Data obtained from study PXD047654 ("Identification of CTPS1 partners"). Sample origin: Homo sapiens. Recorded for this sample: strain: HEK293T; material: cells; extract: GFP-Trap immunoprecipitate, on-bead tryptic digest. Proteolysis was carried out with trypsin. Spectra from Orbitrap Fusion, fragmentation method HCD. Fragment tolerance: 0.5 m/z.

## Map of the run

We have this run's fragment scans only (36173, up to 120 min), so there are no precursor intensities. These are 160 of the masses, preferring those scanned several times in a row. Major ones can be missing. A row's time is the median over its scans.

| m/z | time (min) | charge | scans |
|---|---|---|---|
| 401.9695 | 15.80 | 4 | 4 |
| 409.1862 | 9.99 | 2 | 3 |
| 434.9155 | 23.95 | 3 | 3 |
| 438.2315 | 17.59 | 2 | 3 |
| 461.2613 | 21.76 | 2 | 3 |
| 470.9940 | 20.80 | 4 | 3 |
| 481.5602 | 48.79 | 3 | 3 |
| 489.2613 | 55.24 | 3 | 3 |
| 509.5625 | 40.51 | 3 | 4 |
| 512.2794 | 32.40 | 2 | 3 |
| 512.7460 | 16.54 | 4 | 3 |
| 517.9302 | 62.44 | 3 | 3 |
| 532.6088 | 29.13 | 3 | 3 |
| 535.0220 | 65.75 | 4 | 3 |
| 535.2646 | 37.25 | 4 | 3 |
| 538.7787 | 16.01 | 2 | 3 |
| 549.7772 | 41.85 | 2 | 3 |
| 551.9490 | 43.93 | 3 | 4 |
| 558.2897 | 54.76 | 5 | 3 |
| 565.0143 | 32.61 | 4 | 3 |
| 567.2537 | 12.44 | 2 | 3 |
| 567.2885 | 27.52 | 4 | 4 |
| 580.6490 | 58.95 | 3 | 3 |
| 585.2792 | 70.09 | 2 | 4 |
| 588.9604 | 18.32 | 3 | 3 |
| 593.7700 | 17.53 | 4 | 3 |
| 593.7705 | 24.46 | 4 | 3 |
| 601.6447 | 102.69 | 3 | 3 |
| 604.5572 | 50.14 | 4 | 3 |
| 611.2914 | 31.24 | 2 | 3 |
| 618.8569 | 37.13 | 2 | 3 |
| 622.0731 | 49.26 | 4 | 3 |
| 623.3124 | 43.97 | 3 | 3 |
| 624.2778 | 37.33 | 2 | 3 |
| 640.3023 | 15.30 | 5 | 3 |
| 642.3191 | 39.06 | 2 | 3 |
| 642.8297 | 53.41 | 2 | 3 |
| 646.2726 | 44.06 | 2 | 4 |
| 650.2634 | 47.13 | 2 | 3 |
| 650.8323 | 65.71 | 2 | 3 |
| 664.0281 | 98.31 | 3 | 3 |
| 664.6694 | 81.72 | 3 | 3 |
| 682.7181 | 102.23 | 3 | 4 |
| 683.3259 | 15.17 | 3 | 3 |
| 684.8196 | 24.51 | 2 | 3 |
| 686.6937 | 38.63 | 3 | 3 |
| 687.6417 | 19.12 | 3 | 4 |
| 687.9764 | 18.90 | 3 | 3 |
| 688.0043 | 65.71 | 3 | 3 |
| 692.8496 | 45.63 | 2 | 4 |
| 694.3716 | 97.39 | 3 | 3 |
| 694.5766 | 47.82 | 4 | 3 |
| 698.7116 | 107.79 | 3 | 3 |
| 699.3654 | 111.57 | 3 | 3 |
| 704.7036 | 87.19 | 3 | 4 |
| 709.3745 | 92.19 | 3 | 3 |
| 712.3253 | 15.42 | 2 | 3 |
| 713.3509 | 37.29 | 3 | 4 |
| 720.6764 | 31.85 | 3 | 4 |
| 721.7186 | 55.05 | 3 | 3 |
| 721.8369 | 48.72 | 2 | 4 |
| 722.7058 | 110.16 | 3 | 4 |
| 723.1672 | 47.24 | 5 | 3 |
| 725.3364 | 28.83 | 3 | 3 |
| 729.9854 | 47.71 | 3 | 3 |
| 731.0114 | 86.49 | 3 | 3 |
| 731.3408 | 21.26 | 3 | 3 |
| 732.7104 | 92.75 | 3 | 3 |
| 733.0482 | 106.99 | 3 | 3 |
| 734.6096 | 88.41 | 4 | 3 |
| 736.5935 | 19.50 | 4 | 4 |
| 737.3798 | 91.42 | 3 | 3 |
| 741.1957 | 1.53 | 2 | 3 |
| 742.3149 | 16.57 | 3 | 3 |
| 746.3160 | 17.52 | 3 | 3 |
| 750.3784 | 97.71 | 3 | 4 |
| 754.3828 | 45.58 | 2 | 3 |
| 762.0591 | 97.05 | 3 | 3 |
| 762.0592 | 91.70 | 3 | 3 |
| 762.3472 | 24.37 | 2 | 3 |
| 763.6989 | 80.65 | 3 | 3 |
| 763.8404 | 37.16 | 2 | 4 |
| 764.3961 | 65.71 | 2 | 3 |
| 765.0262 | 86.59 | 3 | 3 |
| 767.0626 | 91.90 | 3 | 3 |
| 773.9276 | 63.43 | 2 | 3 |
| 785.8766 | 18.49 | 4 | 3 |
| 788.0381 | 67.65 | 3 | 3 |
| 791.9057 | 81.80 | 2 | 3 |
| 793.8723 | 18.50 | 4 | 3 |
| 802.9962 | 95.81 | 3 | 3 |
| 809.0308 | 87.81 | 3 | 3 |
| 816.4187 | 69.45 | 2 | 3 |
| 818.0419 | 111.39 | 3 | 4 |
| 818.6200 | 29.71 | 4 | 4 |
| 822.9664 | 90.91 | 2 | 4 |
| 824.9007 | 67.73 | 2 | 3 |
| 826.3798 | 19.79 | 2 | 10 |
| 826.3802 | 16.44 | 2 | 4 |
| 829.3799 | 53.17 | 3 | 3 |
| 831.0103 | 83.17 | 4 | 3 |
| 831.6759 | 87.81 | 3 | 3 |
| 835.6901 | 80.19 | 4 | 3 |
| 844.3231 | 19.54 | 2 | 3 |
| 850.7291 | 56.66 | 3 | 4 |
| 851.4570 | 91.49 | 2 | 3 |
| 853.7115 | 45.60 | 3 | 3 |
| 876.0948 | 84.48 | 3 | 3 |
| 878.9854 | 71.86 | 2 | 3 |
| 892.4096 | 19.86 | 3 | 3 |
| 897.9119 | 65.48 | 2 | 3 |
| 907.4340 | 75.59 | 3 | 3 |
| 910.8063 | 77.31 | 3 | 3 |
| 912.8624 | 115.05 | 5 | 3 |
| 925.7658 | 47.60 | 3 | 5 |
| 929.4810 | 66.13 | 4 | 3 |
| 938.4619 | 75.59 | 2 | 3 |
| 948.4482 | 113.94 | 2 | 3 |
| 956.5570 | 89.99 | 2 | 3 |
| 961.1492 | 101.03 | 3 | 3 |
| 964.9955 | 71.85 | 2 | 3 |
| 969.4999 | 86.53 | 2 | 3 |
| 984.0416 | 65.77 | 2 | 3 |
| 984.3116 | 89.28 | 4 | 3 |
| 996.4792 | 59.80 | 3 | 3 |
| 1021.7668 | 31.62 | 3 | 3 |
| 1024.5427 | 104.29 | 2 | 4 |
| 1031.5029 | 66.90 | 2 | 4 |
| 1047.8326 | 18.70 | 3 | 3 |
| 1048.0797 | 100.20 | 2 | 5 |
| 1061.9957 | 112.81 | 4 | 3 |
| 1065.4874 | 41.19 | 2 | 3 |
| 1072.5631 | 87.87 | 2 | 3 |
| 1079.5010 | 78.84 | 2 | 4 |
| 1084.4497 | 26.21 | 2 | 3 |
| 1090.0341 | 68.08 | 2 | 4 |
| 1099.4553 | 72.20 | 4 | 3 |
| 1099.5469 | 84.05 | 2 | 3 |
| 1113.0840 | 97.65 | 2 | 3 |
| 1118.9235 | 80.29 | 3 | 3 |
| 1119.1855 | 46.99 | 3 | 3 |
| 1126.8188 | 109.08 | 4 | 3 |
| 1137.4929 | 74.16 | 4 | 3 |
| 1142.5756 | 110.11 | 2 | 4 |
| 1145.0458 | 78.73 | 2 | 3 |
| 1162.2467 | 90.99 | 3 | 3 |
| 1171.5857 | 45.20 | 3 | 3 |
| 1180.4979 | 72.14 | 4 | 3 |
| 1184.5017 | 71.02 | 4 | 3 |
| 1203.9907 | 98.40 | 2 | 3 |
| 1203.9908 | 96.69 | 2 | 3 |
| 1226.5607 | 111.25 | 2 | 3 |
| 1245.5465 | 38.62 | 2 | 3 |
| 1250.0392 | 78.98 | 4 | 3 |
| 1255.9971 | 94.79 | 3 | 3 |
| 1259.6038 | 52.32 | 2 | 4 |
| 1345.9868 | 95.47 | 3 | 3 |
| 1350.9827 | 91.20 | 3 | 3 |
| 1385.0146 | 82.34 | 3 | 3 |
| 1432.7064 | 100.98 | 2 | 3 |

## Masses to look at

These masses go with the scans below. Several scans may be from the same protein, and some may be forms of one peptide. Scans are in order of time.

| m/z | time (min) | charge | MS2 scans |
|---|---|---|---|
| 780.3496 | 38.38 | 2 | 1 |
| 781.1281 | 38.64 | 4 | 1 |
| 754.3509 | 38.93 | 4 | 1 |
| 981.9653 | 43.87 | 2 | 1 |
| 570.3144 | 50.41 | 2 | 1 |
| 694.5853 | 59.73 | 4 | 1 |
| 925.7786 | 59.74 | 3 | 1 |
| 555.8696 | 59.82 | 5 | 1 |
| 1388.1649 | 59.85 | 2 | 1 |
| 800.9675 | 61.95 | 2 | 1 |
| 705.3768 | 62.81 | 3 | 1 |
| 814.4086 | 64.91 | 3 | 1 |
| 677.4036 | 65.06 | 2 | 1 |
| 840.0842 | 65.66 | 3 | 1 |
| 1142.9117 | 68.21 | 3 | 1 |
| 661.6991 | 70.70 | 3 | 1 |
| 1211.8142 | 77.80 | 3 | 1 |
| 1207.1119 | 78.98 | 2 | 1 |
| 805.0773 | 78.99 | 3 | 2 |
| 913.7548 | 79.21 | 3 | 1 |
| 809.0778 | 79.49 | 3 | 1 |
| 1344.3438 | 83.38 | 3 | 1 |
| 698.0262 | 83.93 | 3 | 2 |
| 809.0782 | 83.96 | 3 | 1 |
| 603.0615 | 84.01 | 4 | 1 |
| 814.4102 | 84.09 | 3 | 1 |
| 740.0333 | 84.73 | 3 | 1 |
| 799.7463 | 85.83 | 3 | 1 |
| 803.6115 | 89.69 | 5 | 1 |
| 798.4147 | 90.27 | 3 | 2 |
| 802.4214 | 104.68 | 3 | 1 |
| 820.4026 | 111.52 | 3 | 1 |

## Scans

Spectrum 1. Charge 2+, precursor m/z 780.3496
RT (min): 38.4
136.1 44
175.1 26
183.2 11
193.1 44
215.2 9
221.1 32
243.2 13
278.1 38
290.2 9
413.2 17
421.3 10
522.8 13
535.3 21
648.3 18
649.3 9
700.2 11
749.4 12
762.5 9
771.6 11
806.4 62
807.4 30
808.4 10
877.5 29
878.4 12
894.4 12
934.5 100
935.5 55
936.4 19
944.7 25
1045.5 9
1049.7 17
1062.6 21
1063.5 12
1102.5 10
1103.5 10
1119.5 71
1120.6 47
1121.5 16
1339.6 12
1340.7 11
Candidates, best first:
- GYGYGQGAGTLNMDR	99%
Annotated peaks: 175.1 y1, 290.2 y2, 421.3 y3, 535.3 y4, 648.3 y5, 749.4 y6, 806.4 y7, 877.5 y8, 934.5 y9, 1062.6 y10, 1119.5 y11, 1339.6 y13, 221.1 b2, 278.1 b3, 1045.5 y10-17, 522.8 y10-18^2, 1102.5 y11-17, 894.4 b10-18, 193.1 a2, 413.2 a4, 771.6 p-18^2, 136.1 imm(Y), 649.3 y5 M+1, 807.4 y7 M+1, 878.4 y8 M+1, 935.5 y9 M+1, 1063.5 y10 M+1, 1120.6 y11 M+1, 1340.7 y13 M+1

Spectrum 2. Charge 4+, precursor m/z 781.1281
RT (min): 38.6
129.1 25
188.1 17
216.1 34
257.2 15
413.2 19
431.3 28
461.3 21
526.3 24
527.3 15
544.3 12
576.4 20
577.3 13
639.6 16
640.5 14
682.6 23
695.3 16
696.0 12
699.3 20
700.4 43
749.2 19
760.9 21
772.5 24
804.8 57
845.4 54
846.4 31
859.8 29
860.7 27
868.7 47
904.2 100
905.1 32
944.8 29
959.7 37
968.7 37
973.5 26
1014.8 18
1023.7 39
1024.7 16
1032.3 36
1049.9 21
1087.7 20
Candidates, best first:
- NTNTINN(+0.98)GTQQQAQSMTTTIKPGDDWKK	25%
- NTNTINNGTQQQAQ(+0.98)SMTTTIKPGDDWKK	25%
- NTNTINNGTQQQ(+0.98)AQSMTTTIKPGDDWKK	20%
- NTNTINNGTQQ(+0.98)QAQSMTTTIKPGDDWKK	5%
- other	25%
Annotated peaks, taking the likeliest candidate: 461.3 y3, 576.4 y4, 845.4 y7, 973.5 y8, 695.3 y12^2, 760.9 y13^2, 804.8 y14^2, 868.7 y15^2, 904.2 y16^2, 1032.3 y18^2, 216.1 b2, 431.3 b4, 544.3 b5, 129.1 y1-18, 257.2 y2-18, 413.2 b4-18, 526.3 b5-18, 188.1 a2, 846.4 y7 M+1

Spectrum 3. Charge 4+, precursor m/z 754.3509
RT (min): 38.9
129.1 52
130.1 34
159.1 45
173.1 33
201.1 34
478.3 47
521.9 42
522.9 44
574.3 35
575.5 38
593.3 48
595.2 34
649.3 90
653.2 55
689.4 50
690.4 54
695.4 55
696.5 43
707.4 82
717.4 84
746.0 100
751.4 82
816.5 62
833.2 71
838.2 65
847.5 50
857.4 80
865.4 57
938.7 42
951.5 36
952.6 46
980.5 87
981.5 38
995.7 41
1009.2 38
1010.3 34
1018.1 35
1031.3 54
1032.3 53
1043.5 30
Candidates, best first:
- SHRTEMDWVLKHSGPN(+0.98)SADSANDGFVR	75%
- other	25%
Annotated peaks: 478.3 y4, 593.3 y5, 707.4 y6, 865.4 y8, 980.5 y9, 816.5 y16^2, 857.4 b7, 1043.5 b8, 833.2 b14^2, 1018.1 b18^2, 159.1 imm(W), 981.5 y9 M+1

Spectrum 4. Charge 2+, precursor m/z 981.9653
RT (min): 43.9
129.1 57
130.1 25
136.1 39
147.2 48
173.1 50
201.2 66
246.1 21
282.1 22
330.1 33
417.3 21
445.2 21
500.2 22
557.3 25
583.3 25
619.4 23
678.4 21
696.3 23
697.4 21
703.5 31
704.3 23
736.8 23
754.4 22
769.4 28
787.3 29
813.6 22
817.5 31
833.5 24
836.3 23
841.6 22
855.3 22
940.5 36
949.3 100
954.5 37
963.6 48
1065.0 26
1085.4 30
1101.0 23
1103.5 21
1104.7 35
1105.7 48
Candidates, best first:
- SLESTTLTEKEGEIYC(+31.99)K	90%
Annotated peaks: 147.2 y1, 282.1 y2, 445.2 y3, 817.5 y14^2, 201.2 b2, 330.1 b3, 417.3 b4, 619.4 b6, 833.5 b8, 703.5 b13^2, 841.6 b15^2, 129.1 y1-18, 855.3 y7-18, 500.2 b5-18, 173.1 a2, 136.1 imm(Y)

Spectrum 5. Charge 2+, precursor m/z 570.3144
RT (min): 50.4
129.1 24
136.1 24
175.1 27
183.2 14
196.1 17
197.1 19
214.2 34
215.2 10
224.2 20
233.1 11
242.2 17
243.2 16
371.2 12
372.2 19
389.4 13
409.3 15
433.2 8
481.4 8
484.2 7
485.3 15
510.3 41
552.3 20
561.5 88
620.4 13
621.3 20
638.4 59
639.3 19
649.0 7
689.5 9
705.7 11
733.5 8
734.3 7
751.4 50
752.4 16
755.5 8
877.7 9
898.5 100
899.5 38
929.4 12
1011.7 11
Candidates, best first:
- QLFLQTYAR	99%
Annotated peaks: 175.1 y1, 409.3 y3, 510.3 y4, 638.4 y5, 751.4 y6, 898.5 y7, 1011.7 y8, 242.2 b2, 389.4 b3, 620.4 y5-18, 621.3 y5-17, 733.5 y6-18, 224.2 b2-18, 371.2 b3-18, 372.2 b3-17, 484.2 b4-18, 485.3 b4-17, 214.2 a2, 561.5 p-18^2, 136.1 imm(Y), 639.3 y5 M+1, 752.4 y6 M+1, 899.5 y7 M+1

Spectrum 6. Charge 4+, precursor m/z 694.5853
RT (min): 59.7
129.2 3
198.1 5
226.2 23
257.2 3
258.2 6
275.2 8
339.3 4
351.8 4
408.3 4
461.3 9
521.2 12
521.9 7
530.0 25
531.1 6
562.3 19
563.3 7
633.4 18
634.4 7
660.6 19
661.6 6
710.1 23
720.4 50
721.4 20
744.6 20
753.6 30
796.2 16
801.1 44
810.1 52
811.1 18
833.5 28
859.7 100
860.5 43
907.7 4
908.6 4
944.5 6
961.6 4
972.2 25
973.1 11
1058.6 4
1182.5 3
Candidates, best first:
- RENFC(+305.07)NIHVSLVPQLSATGEQK	80%
- other	20%
Annotated peaks: 275.2 y2, 461.3 y4, 562.3 y5, 633.4 y6, 720.4 y7, 833.5 y8, 961.6 y9, 1058.6 y10, 530.0 y10^2, 1182.5 b7, 660.6 b8^2, 710.1 b9^2, 753.6 b10^2, 810.1 b11^2, 859.7 b12^2, 972.2 b14^2, 257.2 y2-18, 944.5 y9-17, 744.6 b10-18^2, 801.1 b11-18^2, 563.3 y5 M+1, 634.4 y6 M+1, 721.4 y7 M+1

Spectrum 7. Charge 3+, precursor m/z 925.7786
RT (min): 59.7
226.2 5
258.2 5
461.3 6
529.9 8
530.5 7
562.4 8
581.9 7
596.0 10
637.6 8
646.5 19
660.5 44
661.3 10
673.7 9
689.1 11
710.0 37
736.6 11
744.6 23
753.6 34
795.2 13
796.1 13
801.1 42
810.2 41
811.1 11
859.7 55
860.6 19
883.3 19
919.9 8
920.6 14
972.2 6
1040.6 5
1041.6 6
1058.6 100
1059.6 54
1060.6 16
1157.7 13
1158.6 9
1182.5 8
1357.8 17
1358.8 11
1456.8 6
Candidates, best first:
- RENFC(+305.07)NIHVSLVPQLSATGEQK	35%
- other	65%
Annotated peaks: 461.3 y4, 562.4 y5, 1058.6 y10, 529.9 y10^2, 1157.7 y11, 1357.8 y13, 1456.8 y14, 1182.5 b7, 660.5 b8^2, 710.0 b9^2, 753.6 b10^2, 810.2 b11^2, 859.7 b12^2, 972.2 b14^2, 1040.6 y10-18, 1041.6 y10-17, 744.6 b10-18^2, 801.1 b11-18^2, 919.9 p-18^3, 1059.6 y10 M+1, 1158.6 y11 M+1, 1358.8 y13 M+1

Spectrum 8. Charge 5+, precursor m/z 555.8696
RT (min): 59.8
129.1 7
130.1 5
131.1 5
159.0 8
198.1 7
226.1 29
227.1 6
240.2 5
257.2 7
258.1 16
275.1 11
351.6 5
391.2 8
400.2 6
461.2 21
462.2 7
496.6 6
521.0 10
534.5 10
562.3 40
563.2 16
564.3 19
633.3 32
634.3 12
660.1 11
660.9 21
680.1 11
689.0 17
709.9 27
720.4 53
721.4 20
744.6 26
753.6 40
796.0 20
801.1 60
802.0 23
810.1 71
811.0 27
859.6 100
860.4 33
Candidates, best first:
- RENFC(+305.07)NIHVSLVPQLSATGEQK	75%
- other	25%
Annotated peaks: 275.1 y2, 461.2 y4, 562.3 y5, 633.3 y6, 720.4 y7, 400.2 b3, 709.9 b9^2, 753.6 b10^2, 810.1 b11^2, 859.6 b12^2, 257.2 y2-18, 801.1 b11-18^2, 258.1 a2 or y2-17, 462.2 y4 M+1, 563.2 y5 M+1, 634.3 y6 M+1, 721.4 y7 M+1

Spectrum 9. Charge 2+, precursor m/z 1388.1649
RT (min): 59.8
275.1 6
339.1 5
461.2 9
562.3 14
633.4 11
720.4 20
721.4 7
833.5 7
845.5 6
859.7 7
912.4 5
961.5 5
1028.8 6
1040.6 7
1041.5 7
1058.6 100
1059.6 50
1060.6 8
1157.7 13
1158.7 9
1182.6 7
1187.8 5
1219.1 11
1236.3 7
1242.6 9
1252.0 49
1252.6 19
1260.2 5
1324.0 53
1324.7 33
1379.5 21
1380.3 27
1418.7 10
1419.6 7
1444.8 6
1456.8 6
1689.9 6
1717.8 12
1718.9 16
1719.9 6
Candidates, best first:
- RENFC(+305.07)NIHVSLVPQLSATGEQK	80%
- other	20%
Annotated peaks: 275.1 y2, 461.2 y4, 562.3 y5, 633.4 y6, 720.4 y7, 833.5 y8, 961.5 y9, 1058.6 y10, 1157.7 y11, 1456.8 y14, 1182.6 b7, 1418.7 b9, 1717.8 b12, 859.7 b12^2, 1028.8 b15^2, 1040.6 y10-18, 1252.6 y12-18, 1379.5 p-18^2, 721.4 y7 M+1, 1059.6 y10 M+1, 1158.7 y11 M+1, 1419.6 b9 M+1, 1718.9 b12 M+1

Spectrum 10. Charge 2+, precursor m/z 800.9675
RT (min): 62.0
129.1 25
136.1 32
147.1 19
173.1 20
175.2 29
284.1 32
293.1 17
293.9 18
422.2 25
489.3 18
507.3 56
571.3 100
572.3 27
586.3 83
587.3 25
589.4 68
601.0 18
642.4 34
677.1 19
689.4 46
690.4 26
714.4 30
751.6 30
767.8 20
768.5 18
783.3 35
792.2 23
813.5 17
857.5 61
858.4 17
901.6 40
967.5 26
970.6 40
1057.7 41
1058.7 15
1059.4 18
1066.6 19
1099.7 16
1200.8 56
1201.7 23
Candidates, best first:
- VTTVTEIGKDVIGLR	98%
Annotated peaks: 175.2 y1, 857.5 y8, 970.6 y9, 1099.7 y10, 1200.8 y11, 601.0 y11^2, 751.6 y14^2, 284.1 b3-18, 173.1 a2, 792.2 p-18^2, 858.4 y8 M+1, 1201.7 y11 M+1

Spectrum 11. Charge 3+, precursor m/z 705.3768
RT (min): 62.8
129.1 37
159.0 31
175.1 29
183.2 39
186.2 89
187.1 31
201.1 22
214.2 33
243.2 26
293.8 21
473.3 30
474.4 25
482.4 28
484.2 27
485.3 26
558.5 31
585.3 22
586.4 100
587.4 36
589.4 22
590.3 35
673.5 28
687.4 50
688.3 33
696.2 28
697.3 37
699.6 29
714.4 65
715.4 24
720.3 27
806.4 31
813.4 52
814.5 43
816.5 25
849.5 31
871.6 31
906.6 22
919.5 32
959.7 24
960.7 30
Candidates, best first:
- WFHRDLSGLDAETLLKGR	90%
Annotated peaks: 175.1 y1, 473.3 y4, 586.4 y5, 293.8 y5^2, 687.4 y6, 816.5 y7, 558.5 y10^2, 714.4 b12^2, 214.2 y2-18, 699.6 p-18^3, 159.0 imm(W), 587.4 y5 M+1

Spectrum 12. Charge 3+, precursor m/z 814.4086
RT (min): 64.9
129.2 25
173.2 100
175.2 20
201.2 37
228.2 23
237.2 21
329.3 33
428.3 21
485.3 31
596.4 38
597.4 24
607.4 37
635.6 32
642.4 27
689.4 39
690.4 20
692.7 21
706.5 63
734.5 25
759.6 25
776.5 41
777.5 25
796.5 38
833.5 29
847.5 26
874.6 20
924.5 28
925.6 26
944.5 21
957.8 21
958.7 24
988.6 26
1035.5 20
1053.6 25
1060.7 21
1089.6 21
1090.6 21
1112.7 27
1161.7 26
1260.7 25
Candidates, best first:
- TVQVVPHITDAVQEW(+31.99)VM(+15.99)NQAK	90%
Annotated peaks: 607.4 y5, 706.5 y6, 924.5 y7, 1053.6 y8, 201.2 b2, 329.3 b3, 428.3 b4, 874.6 b8, 1161.7 b11, 1260.7 b12, 759.6 b14^2, 1112.7 b19^2, 129.2 y1-18, 689.4 y6-17, 1035.5 y8-18, 173.2 a2, 596.4 a6, 690.4 y6-17 M+1

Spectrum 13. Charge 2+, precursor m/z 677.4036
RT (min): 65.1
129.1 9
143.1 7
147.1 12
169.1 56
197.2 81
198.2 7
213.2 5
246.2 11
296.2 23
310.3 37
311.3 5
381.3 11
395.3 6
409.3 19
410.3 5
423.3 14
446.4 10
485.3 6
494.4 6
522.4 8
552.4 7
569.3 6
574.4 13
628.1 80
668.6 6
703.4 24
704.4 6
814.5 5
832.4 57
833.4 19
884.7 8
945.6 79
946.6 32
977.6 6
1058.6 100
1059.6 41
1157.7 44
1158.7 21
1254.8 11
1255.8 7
Candidates, best first:
- VPVLLEEQSIVK	99%
Annotated peaks: 147.1 y1, 246.2 y2, 446.4 y4, 574.4 y5, 703.4 y6, 832.4 y7, 945.6 y8, 1058.6 y9, 1157.7 y10, 1254.8 y11, 628.1 y11^2, 197.2 b2, 296.2 b3, 409.3 b4, 522.4 b5, 129.1 y1-18, 814.5 y7-18, 977.6 b9-18, 169.1 a2, 381.3 a4, 494.4 a5, 668.6 p-18^2, 410.3 b4 M+1, 704.4 y6 M+1, 833.4 y7 M+1, 946.6 y8 M+1, 1059.6 y9 M+1, 1158.7 y10 M+1, 1255.8 y11 M+1

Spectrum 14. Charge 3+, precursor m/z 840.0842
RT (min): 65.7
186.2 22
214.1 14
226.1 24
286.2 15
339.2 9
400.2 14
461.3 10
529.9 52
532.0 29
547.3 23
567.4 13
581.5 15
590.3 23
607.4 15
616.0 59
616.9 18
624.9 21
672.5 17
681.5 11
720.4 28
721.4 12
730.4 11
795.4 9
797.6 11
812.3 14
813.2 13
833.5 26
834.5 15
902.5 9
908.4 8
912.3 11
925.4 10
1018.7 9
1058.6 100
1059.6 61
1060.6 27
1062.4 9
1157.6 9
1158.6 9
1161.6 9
Candidates, best first:
- RENFC(+47.98)NIHVSLVPQLSATGEQK	85%
- other	15%
Annotated peaks: 461.3 y4, 720.4 y7, 833.5 y8, 1058.6 y10, 529.9 y10^2, 1157.6 y11, 797.6 y15^2, 286.2 b2, 400.2 b3, 547.3 b4, 812.3 b6, 925.4 b7, 1062.4 b8, 1161.6 b9, 581.5 b9^2, 624.9 b10^2, 681.5 b11^2, 795.4 b6-17, 908.4 b7-17, 616.0 b10-18^2, 672.5 b11-18^2, 532.0 b8^2 or y15^3, 721.4 y7 M+1, 834.5 y8 M+1, 1059.6 y10 M+1

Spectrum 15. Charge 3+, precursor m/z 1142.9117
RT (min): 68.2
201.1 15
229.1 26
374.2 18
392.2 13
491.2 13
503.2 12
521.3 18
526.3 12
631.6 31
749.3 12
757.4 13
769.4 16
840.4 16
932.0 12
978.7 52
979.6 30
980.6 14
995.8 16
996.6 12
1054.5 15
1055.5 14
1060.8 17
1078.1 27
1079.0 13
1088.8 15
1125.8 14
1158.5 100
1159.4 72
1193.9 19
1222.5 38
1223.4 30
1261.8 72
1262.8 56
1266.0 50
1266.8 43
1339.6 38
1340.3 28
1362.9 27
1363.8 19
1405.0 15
Candidates, best first:
- VEFDEEFSGAPVEGAGEEALTPSVPINKGPKPK as its M+1 isotope	70%
- VEFDEEFSGAPVEGAGEEALTPSVPIN(+0.98)KGPKPK	15%
Annotated peaks, taking the likeliest candidate: 526.3 y5, 978.7 y9, 1261.8 y12, 631.6 y12^2, 1362.9 y13, 995.8 y20^2, 1158.5 y23^2, 1193.9 y24^2, 1222.5 y25^2, 1266.0 y26^2, 1339.6 y27^2, 229.1 b2, 491.2 b4, 749.3 b6, 201.1 a2, 979.6 y9 M+1, 1262.8 y12 M+1, 1363.8 y13 M+1

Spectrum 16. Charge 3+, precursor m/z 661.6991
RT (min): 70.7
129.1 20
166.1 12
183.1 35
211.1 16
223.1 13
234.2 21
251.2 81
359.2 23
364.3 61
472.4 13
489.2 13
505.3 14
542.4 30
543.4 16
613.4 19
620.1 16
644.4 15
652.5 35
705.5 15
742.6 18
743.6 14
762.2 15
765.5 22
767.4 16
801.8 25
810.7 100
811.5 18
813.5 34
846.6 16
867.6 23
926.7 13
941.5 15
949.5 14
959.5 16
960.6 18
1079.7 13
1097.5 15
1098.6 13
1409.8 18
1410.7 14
Candidates, best first:
- LHLPIGDSASNLLFKW(+15.99)R	70%
- other	30%
Annotated peaks: 505.3 y3, 652.5 y4, 765.5 y5, 1079.7 y8, 1409.8 y12, 705.5 y12^2, 762.2 y13^2, 810.7 y14^2, 251.2 b2, 364.3 b3, 183.1 b3^2, 359.2 y2-18, 926.7 y16-18^2, 234.2 b2-17, 613.4 b6-18, 1410.7 y12 M+1

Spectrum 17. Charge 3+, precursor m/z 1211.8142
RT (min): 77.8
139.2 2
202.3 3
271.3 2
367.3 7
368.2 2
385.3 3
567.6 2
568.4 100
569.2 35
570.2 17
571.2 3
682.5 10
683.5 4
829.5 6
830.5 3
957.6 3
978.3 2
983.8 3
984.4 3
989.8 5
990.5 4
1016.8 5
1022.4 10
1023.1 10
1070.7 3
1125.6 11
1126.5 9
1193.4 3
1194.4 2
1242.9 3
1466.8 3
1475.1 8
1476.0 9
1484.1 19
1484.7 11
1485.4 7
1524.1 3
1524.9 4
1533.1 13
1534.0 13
Candidates, best first: none found

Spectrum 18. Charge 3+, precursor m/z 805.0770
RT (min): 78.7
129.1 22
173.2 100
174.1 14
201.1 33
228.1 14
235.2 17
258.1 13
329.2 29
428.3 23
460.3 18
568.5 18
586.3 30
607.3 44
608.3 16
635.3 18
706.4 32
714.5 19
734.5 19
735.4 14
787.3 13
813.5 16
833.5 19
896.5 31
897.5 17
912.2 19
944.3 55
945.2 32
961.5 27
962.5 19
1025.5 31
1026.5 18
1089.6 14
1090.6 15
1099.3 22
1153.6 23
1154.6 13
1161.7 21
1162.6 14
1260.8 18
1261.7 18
Against scan 12, the neutral mass is about 27.99 Da lighter. Recurring here: scan 12's b2, b3, b4, b11, b12, y5 and y6. Moved by the same mass: scan 12's y7 to 896.5, y8 to 1025.5.
Candidates, best first:
- TVQVVPHITDAVQEW(+3.99)VM(+15.99)NQAK	90%
Annotated peaks: 460.3 y4, 607.3 y5, 706.4 y6, 896.5 y7, 1025.5 y8, 1153.6 y9, 944.3 y16^2, 201.1 b2, 329.2 b3, 428.3 b4, 1090.6 b10, 1161.7 b11, 1260.8 b12, 129.1 y1-18, 1089.6 b19-18^2, 173.2 a2, 608.3 y5 M+1, 897.5 y7 M+1, 1026.5 y8 M+1, 1154.6 y9 M+1, 1162.6 b11 M+1, 1261.7 b12 M+1

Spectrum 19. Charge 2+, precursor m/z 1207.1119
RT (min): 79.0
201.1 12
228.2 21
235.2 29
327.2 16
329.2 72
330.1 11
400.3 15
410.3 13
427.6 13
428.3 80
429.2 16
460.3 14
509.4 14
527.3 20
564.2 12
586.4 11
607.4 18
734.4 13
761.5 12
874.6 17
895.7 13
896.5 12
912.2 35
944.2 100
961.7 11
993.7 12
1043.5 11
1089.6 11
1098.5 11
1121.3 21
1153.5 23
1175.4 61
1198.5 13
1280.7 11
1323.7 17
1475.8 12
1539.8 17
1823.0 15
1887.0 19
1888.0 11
Same neutral mass as scan 18, at another charge and at about the same time. Recurring here: that scan's b2, b3, b4, y4, y7, y9 and y16^2.
Candidates, best first:
- TVQVVPHITDAVQEW(+3.99)VM(+15.99)NQAK	85%
- other	15%
Annotated peaks: 460.3 y4, 896.5 y7, 1153.5 y9, 1323.7 y11, 1539.8 y13, 895.7 y15^2, 1887.0 y16, 944.2 y16^2, 993.7 y17^2, 201.1 b2, 329.2 b3, 428.3 b4, 527.3 b5, 761.5 b7, 874.6 b8, 410.3 b4-18, 509.4 b5-18, 400.3 a4, 607.4 y5 or b6-17, 429.2 b4 M+1, 1888.0 y16 M+1

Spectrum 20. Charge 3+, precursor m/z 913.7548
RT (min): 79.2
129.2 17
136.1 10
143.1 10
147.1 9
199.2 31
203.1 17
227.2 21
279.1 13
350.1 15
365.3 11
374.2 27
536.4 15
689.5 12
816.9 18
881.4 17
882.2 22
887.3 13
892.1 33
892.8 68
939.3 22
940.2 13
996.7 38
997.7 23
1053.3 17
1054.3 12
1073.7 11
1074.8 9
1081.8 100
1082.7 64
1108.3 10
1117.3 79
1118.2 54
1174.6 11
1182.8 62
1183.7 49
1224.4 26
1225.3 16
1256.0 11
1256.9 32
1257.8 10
Candidates, best first:
- LLM(+15.99)MAGIDDCYTSARGCTATLGNFAK	85%
- other	15%
Annotated peaks: 147.1 y1, 365.3 y3, 536.4 y5, 1256.9 y24^2, 227.2 b2, 374.2 b3, 129.2 y1-18, 1073.7 y21-18^2, 1174.6 y23-18^2, 199.2 a2, 136.1 imm(Y)

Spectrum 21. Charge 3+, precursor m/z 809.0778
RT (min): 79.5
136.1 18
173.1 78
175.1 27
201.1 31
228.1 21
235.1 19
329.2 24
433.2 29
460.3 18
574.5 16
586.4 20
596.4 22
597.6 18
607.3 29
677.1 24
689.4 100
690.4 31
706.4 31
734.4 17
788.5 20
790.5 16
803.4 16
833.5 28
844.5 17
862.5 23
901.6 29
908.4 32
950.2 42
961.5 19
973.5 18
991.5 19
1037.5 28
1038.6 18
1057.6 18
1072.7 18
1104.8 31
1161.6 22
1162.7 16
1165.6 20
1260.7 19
Relative to scan 12, the neutral mass is about 15.99 Da lighter. The peaks in common include scan 12's b2, b3, b11 and b12. Moved by the same mass, divided by the ion's charge: that scan's b19^2 to 1104.8, y6 to 690.4, y7 to 908.4, y8 to 1037.5.
Candidates, best first:
- TVQVVPHITDAVQEW(+31.99)VMNQAK	85%
- other	15%
Annotated peaks: 460.3 y4, 690.4 y6, 908.4 y7, 1037.5 y8, 1165.6 y9, 901.6 y15^2, 950.2 y16^2, 201.1 b2, 329.2 b3, 1161.6 b11, 1260.7 b12, 1104.8 b19^2, 607.3 b6-17, 173.1 a2, 803.4 p-18^3, 1038.6 y8 M+1

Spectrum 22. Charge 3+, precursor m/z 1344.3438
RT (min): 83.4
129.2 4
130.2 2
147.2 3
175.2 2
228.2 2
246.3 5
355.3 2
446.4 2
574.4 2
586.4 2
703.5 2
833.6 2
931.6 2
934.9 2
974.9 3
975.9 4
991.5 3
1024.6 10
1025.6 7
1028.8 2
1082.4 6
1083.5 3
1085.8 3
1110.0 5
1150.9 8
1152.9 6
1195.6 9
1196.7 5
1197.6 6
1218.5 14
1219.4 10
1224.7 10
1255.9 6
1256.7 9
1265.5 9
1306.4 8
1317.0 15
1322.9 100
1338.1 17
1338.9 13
Candidates, best first:
- ISM(+15.99)FCHVNPEQVICIHDVSSTYRVPVLLEEQ(+0.98)SIVK as its M+1 isotope	65%
- ISM(+15.99)FCHVN(+0.98)PEQVICIHDVSSTYRVPVLLEEQSIVK as its M+1 isotope	15%
- ISM(+15.99)FCHVNPEQ(+0.98)VICIHDVSSTYRVPVLLEEQSIVK as its M+1 isotope	5%
Annotated peaks, taking the likeliest candidate: 147.2 y1, 246.3 y2, 446.4 y4, 833.6 y7, 1255.9 y11, 974.9 y17^2, 1024.6 y18^2, 1082.4 y19^2, 1150.9 y20^2, 1152.9 b30^3, 1195.6 b31^3, 1224.7 b32^3, 129.2 y1-18, 228.2 y2-18, 1256.7 b33-17^3 or b33-18^3, 1306.4 y34^3 or y23-18^2, 1338.1 p-18^3

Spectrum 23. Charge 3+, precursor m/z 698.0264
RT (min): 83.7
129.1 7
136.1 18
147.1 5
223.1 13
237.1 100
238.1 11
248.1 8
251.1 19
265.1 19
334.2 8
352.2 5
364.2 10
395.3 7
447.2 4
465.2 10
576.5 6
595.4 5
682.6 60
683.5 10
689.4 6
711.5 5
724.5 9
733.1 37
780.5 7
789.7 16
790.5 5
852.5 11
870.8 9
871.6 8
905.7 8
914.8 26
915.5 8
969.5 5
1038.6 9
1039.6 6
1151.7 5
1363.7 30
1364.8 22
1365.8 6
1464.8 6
Candidates, best first:
- TYSYLTPDLWKETVFTK	99%
Annotated peaks: 147.1 y1, 248.1 y2, 395.3 y3, 595.4 y5, 724.5 y6, 852.5 y7, 1038.6 y8, 1151.7 y9, 576.5 y9^2, 1363.7 y11, 682.6 y11^2, 1464.8 y12, 733.1 y12^2, 789.7 y13^2, 870.8 y14^2, 914.8 y15^2, 265.1 b2, 352.2 b3, 129.1 y1-18, 780.5 y13-18^2, 905.7 y15-18^2, 334.2 b3-18, 237.1 a2, 136.1 imm(Y), 1039.6 y8 M+1, 1364.8 y11 M+1

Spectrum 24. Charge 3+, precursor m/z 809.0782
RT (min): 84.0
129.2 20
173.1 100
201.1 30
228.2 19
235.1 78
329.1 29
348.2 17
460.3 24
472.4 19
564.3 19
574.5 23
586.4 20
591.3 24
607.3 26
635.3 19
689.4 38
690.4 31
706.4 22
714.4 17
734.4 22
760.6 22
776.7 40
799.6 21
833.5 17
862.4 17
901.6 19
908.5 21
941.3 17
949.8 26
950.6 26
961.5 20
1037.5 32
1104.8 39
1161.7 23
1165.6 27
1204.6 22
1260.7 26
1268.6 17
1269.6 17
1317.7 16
Compared with scan 19, the neutral mass is about 12.00 Da heavier. Recurring here: that scan's b2, b3 and y4. Moved by the same mass, divided by the ion's charge: scan 19's y7 to 908.5, y9 to 1165.6, y15^2 to 901.6, y16^2 to 949.8.
Candidates, best first:
- TVQVVPHITDAVQEW(+15.99)VM(+15.99)NQAK	90%
Annotated peaks: 460.3 y4, 607.3 y5, 706.4 y6, 908.5 y7, 1037.5 y8, 1165.6 y9, 776.7 y13^2, 901.6 y15^2, 949.8 y16^2, 201.1 b2, 329.1 b3, 1161.7 b11, 1260.7 b12, 1104.8 b19^2, 129.2 y1-18, 689.4 y6-17, 173.1 a2

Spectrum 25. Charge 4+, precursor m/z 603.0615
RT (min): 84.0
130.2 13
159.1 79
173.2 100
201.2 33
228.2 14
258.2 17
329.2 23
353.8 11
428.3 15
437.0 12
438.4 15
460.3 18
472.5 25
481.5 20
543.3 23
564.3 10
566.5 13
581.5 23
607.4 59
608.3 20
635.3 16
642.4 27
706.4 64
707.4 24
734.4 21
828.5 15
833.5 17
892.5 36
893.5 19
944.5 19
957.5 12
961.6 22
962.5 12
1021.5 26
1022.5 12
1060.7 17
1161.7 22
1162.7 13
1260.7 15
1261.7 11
Relative to scan 24, this peptide measures about 16.00 Da lighter. Recurring here: scan 24's b2, b3, b11, b12, y4, y5 and y6. Shifted by that mass: that scan's y7 to 892.5, y8 to 1021.5.
Candidates, best first:
- TVQVVPHITDAVQEWVM(+15.99)NQAK	99%
Annotated peaks: 460.3 y4, 607.4 y5, 706.4 y6, 353.8 y6^2, 892.5 y7, 1021.5 y8, 201.2 b2, 329.2 b3, 428.3 b4, 1161.7 b11, 581.5 b11^2, 1260.7 b12, 130.2 y1-17, 957.5 b9-18, 173.2 a2, 159.1 imm(W), 608.3 y5 M+1, 707.4 y6 M+1, 1022.5 y8 M+1, 1162.7 b11 M+1, 1261.7 b12 M+1

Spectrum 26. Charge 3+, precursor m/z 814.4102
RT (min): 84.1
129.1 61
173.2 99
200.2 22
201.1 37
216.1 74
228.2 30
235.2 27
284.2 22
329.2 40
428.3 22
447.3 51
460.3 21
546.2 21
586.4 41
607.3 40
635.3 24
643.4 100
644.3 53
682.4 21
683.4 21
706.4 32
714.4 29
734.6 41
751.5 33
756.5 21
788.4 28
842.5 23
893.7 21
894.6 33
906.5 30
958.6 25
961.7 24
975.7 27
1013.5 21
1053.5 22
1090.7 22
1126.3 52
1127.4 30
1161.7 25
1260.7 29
The same precursor as scan 12, but 19 min later. Shared peaks include scan 12's b2, b3, b4, b12, y5, y6 and y8.
Candidates, best first:
- TVQVVPHITDAVQEW(+31.99)VM(+15.99)NQAK	90%
Annotated peaks: 460.3 y4, 607.3 y5, 706.4 y6, 1053.5 y8, 201.1 b2, 329.2 b3, 428.3 b4, 975.7 b9, 1090.7 b10, 546.2 b10^2, 1260.7 b12, 129.1 y1-18, 200.2 y2-18, 906.5 y7-18, 173.2 a2, 1161.7 b11 or y20-18^2

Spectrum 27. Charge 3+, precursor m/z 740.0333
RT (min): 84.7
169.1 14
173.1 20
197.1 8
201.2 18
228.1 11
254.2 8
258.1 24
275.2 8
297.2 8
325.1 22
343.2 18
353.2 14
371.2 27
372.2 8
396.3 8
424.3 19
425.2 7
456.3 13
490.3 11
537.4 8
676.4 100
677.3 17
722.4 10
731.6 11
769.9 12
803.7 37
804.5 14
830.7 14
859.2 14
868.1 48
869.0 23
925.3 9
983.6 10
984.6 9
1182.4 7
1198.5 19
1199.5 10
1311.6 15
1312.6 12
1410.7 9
Candidates, best first:
- ISLGLPVGAVINC(+305.07)ADNTGAK	85%
- other	15%
Annotated peaks: 275.2 y3, 490.3 y5, 676.4 y7, 1198.5 y9, 1311.6 y10, 1410.7 y11, 769.9 y13^2, 868.1 y15^2, 201.2 b2, 371.2 b4, 258.1 y3-17, 297.2 b3-17, 353.2 b4-18, 173.1 a2, 343.2 a4, 456.3 a5, 372.2 b4 M+1, 677.3 y7 M+1, 1199.5 y9 M+1, 1312.6 y10 M+1

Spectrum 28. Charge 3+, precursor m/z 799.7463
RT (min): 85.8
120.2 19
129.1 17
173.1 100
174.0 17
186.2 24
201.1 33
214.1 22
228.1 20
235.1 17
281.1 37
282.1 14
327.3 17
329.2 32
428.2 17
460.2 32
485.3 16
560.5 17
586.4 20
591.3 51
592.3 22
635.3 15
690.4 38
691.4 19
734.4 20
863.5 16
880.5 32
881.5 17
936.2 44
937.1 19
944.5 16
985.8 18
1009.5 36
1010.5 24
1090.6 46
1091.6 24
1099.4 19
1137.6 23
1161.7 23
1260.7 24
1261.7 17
Compared with scan 18, this peptide measures about 15.99 Da lighter. The peaks in common include that scan's b2, b3, b4, b11, b12 and y4. Shifted by that mass: scan 18's y5 to 591.3, y6 to 690.4, y7 to 880.5, y8 to 1009.5, y9 to 1137.6.
Candidates, best first:
- TVQVVPHITDAVQEW(+3.99)VMNQAK	90%
Annotated peaks: 460.2 y4, 591.3 y5, 690.4 y6, 880.5 y7, 1009.5 y8, 1137.6 y9, 936.2 y16^2, 985.8 y17^2, 1099.4 y19^2, 201.1 b2, 329.2 b3, 428.2 b4, 1161.7 b11, 1260.7 b12, 129.1 y1-18, 863.5 y7-17, 173.1 a2, 1090.6 b10 or b19^2, 592.3 y5 M+1, 691.4 y6 M+1, 881.5 y7 M+1, 1010.5 y8 M+1, 1261.7 b12 M+1

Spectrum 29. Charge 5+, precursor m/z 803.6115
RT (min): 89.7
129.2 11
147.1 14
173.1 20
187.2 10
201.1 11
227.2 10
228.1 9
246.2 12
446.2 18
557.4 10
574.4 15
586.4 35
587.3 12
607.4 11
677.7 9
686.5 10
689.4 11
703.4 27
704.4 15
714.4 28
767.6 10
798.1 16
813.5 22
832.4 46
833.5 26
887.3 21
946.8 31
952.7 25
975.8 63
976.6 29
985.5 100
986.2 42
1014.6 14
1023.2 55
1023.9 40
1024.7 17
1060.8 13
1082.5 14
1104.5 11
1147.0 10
Candidates, best first:
- ISMFCHVNPEQVICIHDVSSTYRVPVLLEEQSIVK as its M+1 isotope	60%
- ISMFCHVN(+0.98)PEQVICIHDVSSTYRVPVLLEEQSIVK	20%
- ISMFCHVNPEQ(+0.98)VICIHDVSSTYRVPVLLEEQSIVK	5%
- other	15%
Annotated peaks, taking the likeliest candidate: 147.1 y1, 246.2 y2, 446.2 y4, 574.4 y5, 703.4 y6, 832.4 y7, 201.1 b2, 689.4 b18^3, 986.2 b26^3, 1104.5 b29^3, 129.2 y1-18, 173.1 a2, 952.7 y25^3 or b25^3, 1023.9 y18^2 or b27^3, 704.4 y6 M+1, 833.5 y7 M+1

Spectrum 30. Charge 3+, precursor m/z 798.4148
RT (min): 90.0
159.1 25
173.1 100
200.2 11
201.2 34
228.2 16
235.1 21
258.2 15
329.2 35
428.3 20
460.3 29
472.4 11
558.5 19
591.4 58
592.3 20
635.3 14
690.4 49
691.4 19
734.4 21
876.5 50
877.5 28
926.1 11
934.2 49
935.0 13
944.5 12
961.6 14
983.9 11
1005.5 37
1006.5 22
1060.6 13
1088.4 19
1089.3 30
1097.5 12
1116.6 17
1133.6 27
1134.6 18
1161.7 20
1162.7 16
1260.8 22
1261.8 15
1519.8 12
Compared with scan 28, the neutral mass is about 3.99 Da lighter. Recurring here: scan 28's b2, b3, b4, b11, b12, y4, y5 and y6. Shifted by that mass, divided by the ion's charge: that scan's y7 to 876.5, y8 to 1005.5, y9 to 1133.6, y16^2 to 934.2, y17^2 to 983.9.
Candidates, best first:
- TVQVVPHITDAVQEWVMNQAK	99%
Annotated peaks: 460.3 y4, 591.4 y5, 690.4 y6, 876.5 y7, 1005.5 y8, 1133.6 y9, 1519.8 y13, 934.2 y16^2, 983.9 y17^2, 1097.5 y19^2, 201.2 b2, 329.2 b3, 428.3 b4, 1161.7 b11, 1260.8 b12, 200.2 y2-18, 1116.6 y9-17, 173.1 a2, 159.1 imm(W), 592.3 y5 M+1, 691.4 y6 M+1, 877.5 y7 M+1, 1006.5 y8 M+1, 1134.6 y9 M+1, 1162.7 b11 M+1, 1261.8 b12 M+1

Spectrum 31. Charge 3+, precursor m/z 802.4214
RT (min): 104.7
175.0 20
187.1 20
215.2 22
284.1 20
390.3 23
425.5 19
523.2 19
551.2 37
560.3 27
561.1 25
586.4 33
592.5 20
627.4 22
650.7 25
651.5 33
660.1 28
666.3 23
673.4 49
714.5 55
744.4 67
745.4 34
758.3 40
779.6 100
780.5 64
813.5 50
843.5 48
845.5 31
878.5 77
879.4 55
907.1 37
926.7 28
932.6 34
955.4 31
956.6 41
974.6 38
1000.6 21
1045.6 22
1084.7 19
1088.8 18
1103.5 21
Candidates, best first:
- SFIERDLIEQSMLVALEQAGR	90%
Annotated peaks: 175.0 y1, 560.3 y5, 673.4 y6, 744.4 y7, 843.5 y8, 956.6 y9, 974.6 b8, 1103.5 b9, 660.1 b11^2, 215.2 y2-17, 745.4 y7 M+1

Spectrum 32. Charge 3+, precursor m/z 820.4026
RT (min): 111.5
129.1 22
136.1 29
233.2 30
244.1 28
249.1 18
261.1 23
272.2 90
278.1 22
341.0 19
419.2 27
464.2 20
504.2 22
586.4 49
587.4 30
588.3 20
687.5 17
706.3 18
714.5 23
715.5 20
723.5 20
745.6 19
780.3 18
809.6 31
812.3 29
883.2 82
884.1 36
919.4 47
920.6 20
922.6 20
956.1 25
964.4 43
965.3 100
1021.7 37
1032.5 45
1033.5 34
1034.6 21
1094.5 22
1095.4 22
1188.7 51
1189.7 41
Candidates, best first:
- DGVFLYFEDNAGVIVNNKGEMK	99%
Annotated peaks: 278.1 y2, 464.2 y4, 706.3 y6, 919.4 y8, 1032.5 y9, 1188.7 y11, 687.5 y13^2, 809.6 y15^2, 883.2 y16^2, 964.4 y17^2, 1094.5 y19^2, 272.2 b3, 419.2 b4, 714.5 b13^2, 129.1 y1-18, 261.1 y2-17, 244.1 a3, 504.2 a5, 136.1 imm(Y), 920.6 y8 M+1, 1033.5 y9 M+1, 1189.7 y11 M+1

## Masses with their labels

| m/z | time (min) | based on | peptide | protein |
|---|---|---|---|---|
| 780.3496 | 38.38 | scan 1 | GYGYGQGAGTLNMDR | CSRP2 |
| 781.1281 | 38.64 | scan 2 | NTNTINN(+0.98)GTQQQAQSMTTTIKPGDDWKK (only a guess) | DDX6, if the peptide is right |
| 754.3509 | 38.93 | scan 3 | SHRTEMDWVLKHSGPN(+0.98)SADSANDGFVR (uncertain) | HNRNPF, if the peptide is right |
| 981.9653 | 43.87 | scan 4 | SLESTTLTEKEGEIYC(+31.99)K | CSRP2 |
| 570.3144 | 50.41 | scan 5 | QLFLQTYAR | COPA |
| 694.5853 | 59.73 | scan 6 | RENFC(+305.07)NIHVSLVPQLSATGEQK (uncertain) | CTPS2, if the peptide is right |
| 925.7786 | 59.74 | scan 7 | RENFC(+305.07)NIHVSLVPQLSATGEQK (only a guess) | CTPS2, if the peptide is right |
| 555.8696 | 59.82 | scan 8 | RENFC(+305.07)NIHVSLVPQLSATGEQK (uncertain) | CTPS2, if the peptide is right |
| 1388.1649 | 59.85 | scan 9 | RENFC(+305.07)NIHVSLVPQLSATGEQK (uncertain) | CTPS2, if the peptide is right |
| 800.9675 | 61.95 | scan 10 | VTTVTEIGKDVIGLR | COPA |
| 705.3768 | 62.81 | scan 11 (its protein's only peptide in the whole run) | WFHRDLSGLDAETLLKGR | PTPN6 (rests on one peptide) |
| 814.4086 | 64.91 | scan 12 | TVQVVPHITDAVQEW(+31.99)VM(+15.99)NQAK | CTPS2 |
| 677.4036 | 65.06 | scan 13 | VPVLLEEQSIVK | CTPS2 |
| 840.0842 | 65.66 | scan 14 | RENFC(+47.98)NIHVSLVPQLSATGEQK | CTPS2 |
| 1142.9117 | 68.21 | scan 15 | VEFDEEFSGAPVEGAGEEALTPSVPINKGPKPK as its M+1 isotope (uncertain) | TOP2B |
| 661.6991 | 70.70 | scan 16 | LHLPIGDSASNLLFKW(+15.99)R (uncertain) | CTPS2, if the peptide is right |
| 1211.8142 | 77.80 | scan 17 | unknown | - |
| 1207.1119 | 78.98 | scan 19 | TVQVVPHITDAVQEW(+3.99)VM(+15.99)NQAK | CTPS2 |
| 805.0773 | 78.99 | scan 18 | TVQVVPHITDAVQEW(+3.99)VM(+15.99)NQAK | CTPS2 |
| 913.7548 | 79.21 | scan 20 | LLM(+15.99)MAGIDDCYTSARGCTATLGNFAK | RPS2 |
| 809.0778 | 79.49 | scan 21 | TVQVVPHITDAVQEW(+31.99)VMNQAK | CTPS2 |
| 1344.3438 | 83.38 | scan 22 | ISM(+15.99)FCHVNPEQVICIHDVSSTYRVPVLLEEQ(+0.98)SIVK as its M+1 isotope (uncertain) | CTPS2 |
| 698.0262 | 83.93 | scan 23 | TYSYLTPDLWKETVFTK | RPS2 |
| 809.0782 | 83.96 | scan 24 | TVQVVPHITDAVQEW(+15.99)VM(+15.99)NQAK | CTPS2 |
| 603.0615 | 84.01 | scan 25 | TVQVVPHITDAVQEWVM(+15.99)NQAK | CTPS2 |
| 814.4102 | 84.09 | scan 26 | TVQVVPHITDAVQEW(+31.99)VM(+15.99)NQAK | CTPS2 |
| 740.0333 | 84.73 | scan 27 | ISLGLPVGAVINC(+305.07)ADNTGAK | RPL23 |
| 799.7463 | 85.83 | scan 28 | TVQVVPHITDAVQEW(+3.99)VMNQAK | CTPS2 |
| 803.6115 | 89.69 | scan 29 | ISMFCHVNPEQVICIHDVSSTYRVPVLLEEQSIVK as its M+1 isotope (uncertain) | CTPS2 |
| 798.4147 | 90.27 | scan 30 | TVQVVPHITDAVQEWVMNQAK | CTPS2 |
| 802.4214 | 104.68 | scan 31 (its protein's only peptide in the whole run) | SFIERDLIEQSMLVALEQAGR | OTUD7B (rests on one peptide) |
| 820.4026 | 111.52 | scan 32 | DGVFLYFEDNAGVIVNNKGEMK | RPL23 |

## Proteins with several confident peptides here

- Scans 1 and 4: 2 peptides of Cysteine and glycine-rich protein 2 (CSRP2, Q16527). These scans cover residues 70-84 and 152-168 of its 193 residues.
- Scans 5 and 10: 2 peptides of Coatomer subunit alpha (COPA, P53621). These scans cover residues 957-965 and 1203-1217 of its 1224 residues.
- Scans 12, 13, 14, 18, 19, 21, 22, 24, 25, 26, 28, 29 and 30: 4 peptides of CTP synthase 2 (CTPS2, Q9NRF8). These scans cover residues 110-130, 172-193 and 230-264 of its 586 residues. Scans 6, 7, 8, 9 and 16 may belong here too.
- Scans 20 and 23: 2 peptides of Small ribosomal subunit protein uS5 (RPS2, P15880). These scans cover residues 213-238 and 247-263 of its 293 residues.
- Scans 27 and 32: 2 peptides of Large ribosomal subunit protein uL14 (RPL23, P62829). These scans cover residues 16-35 and 92-113 of its 140 residues.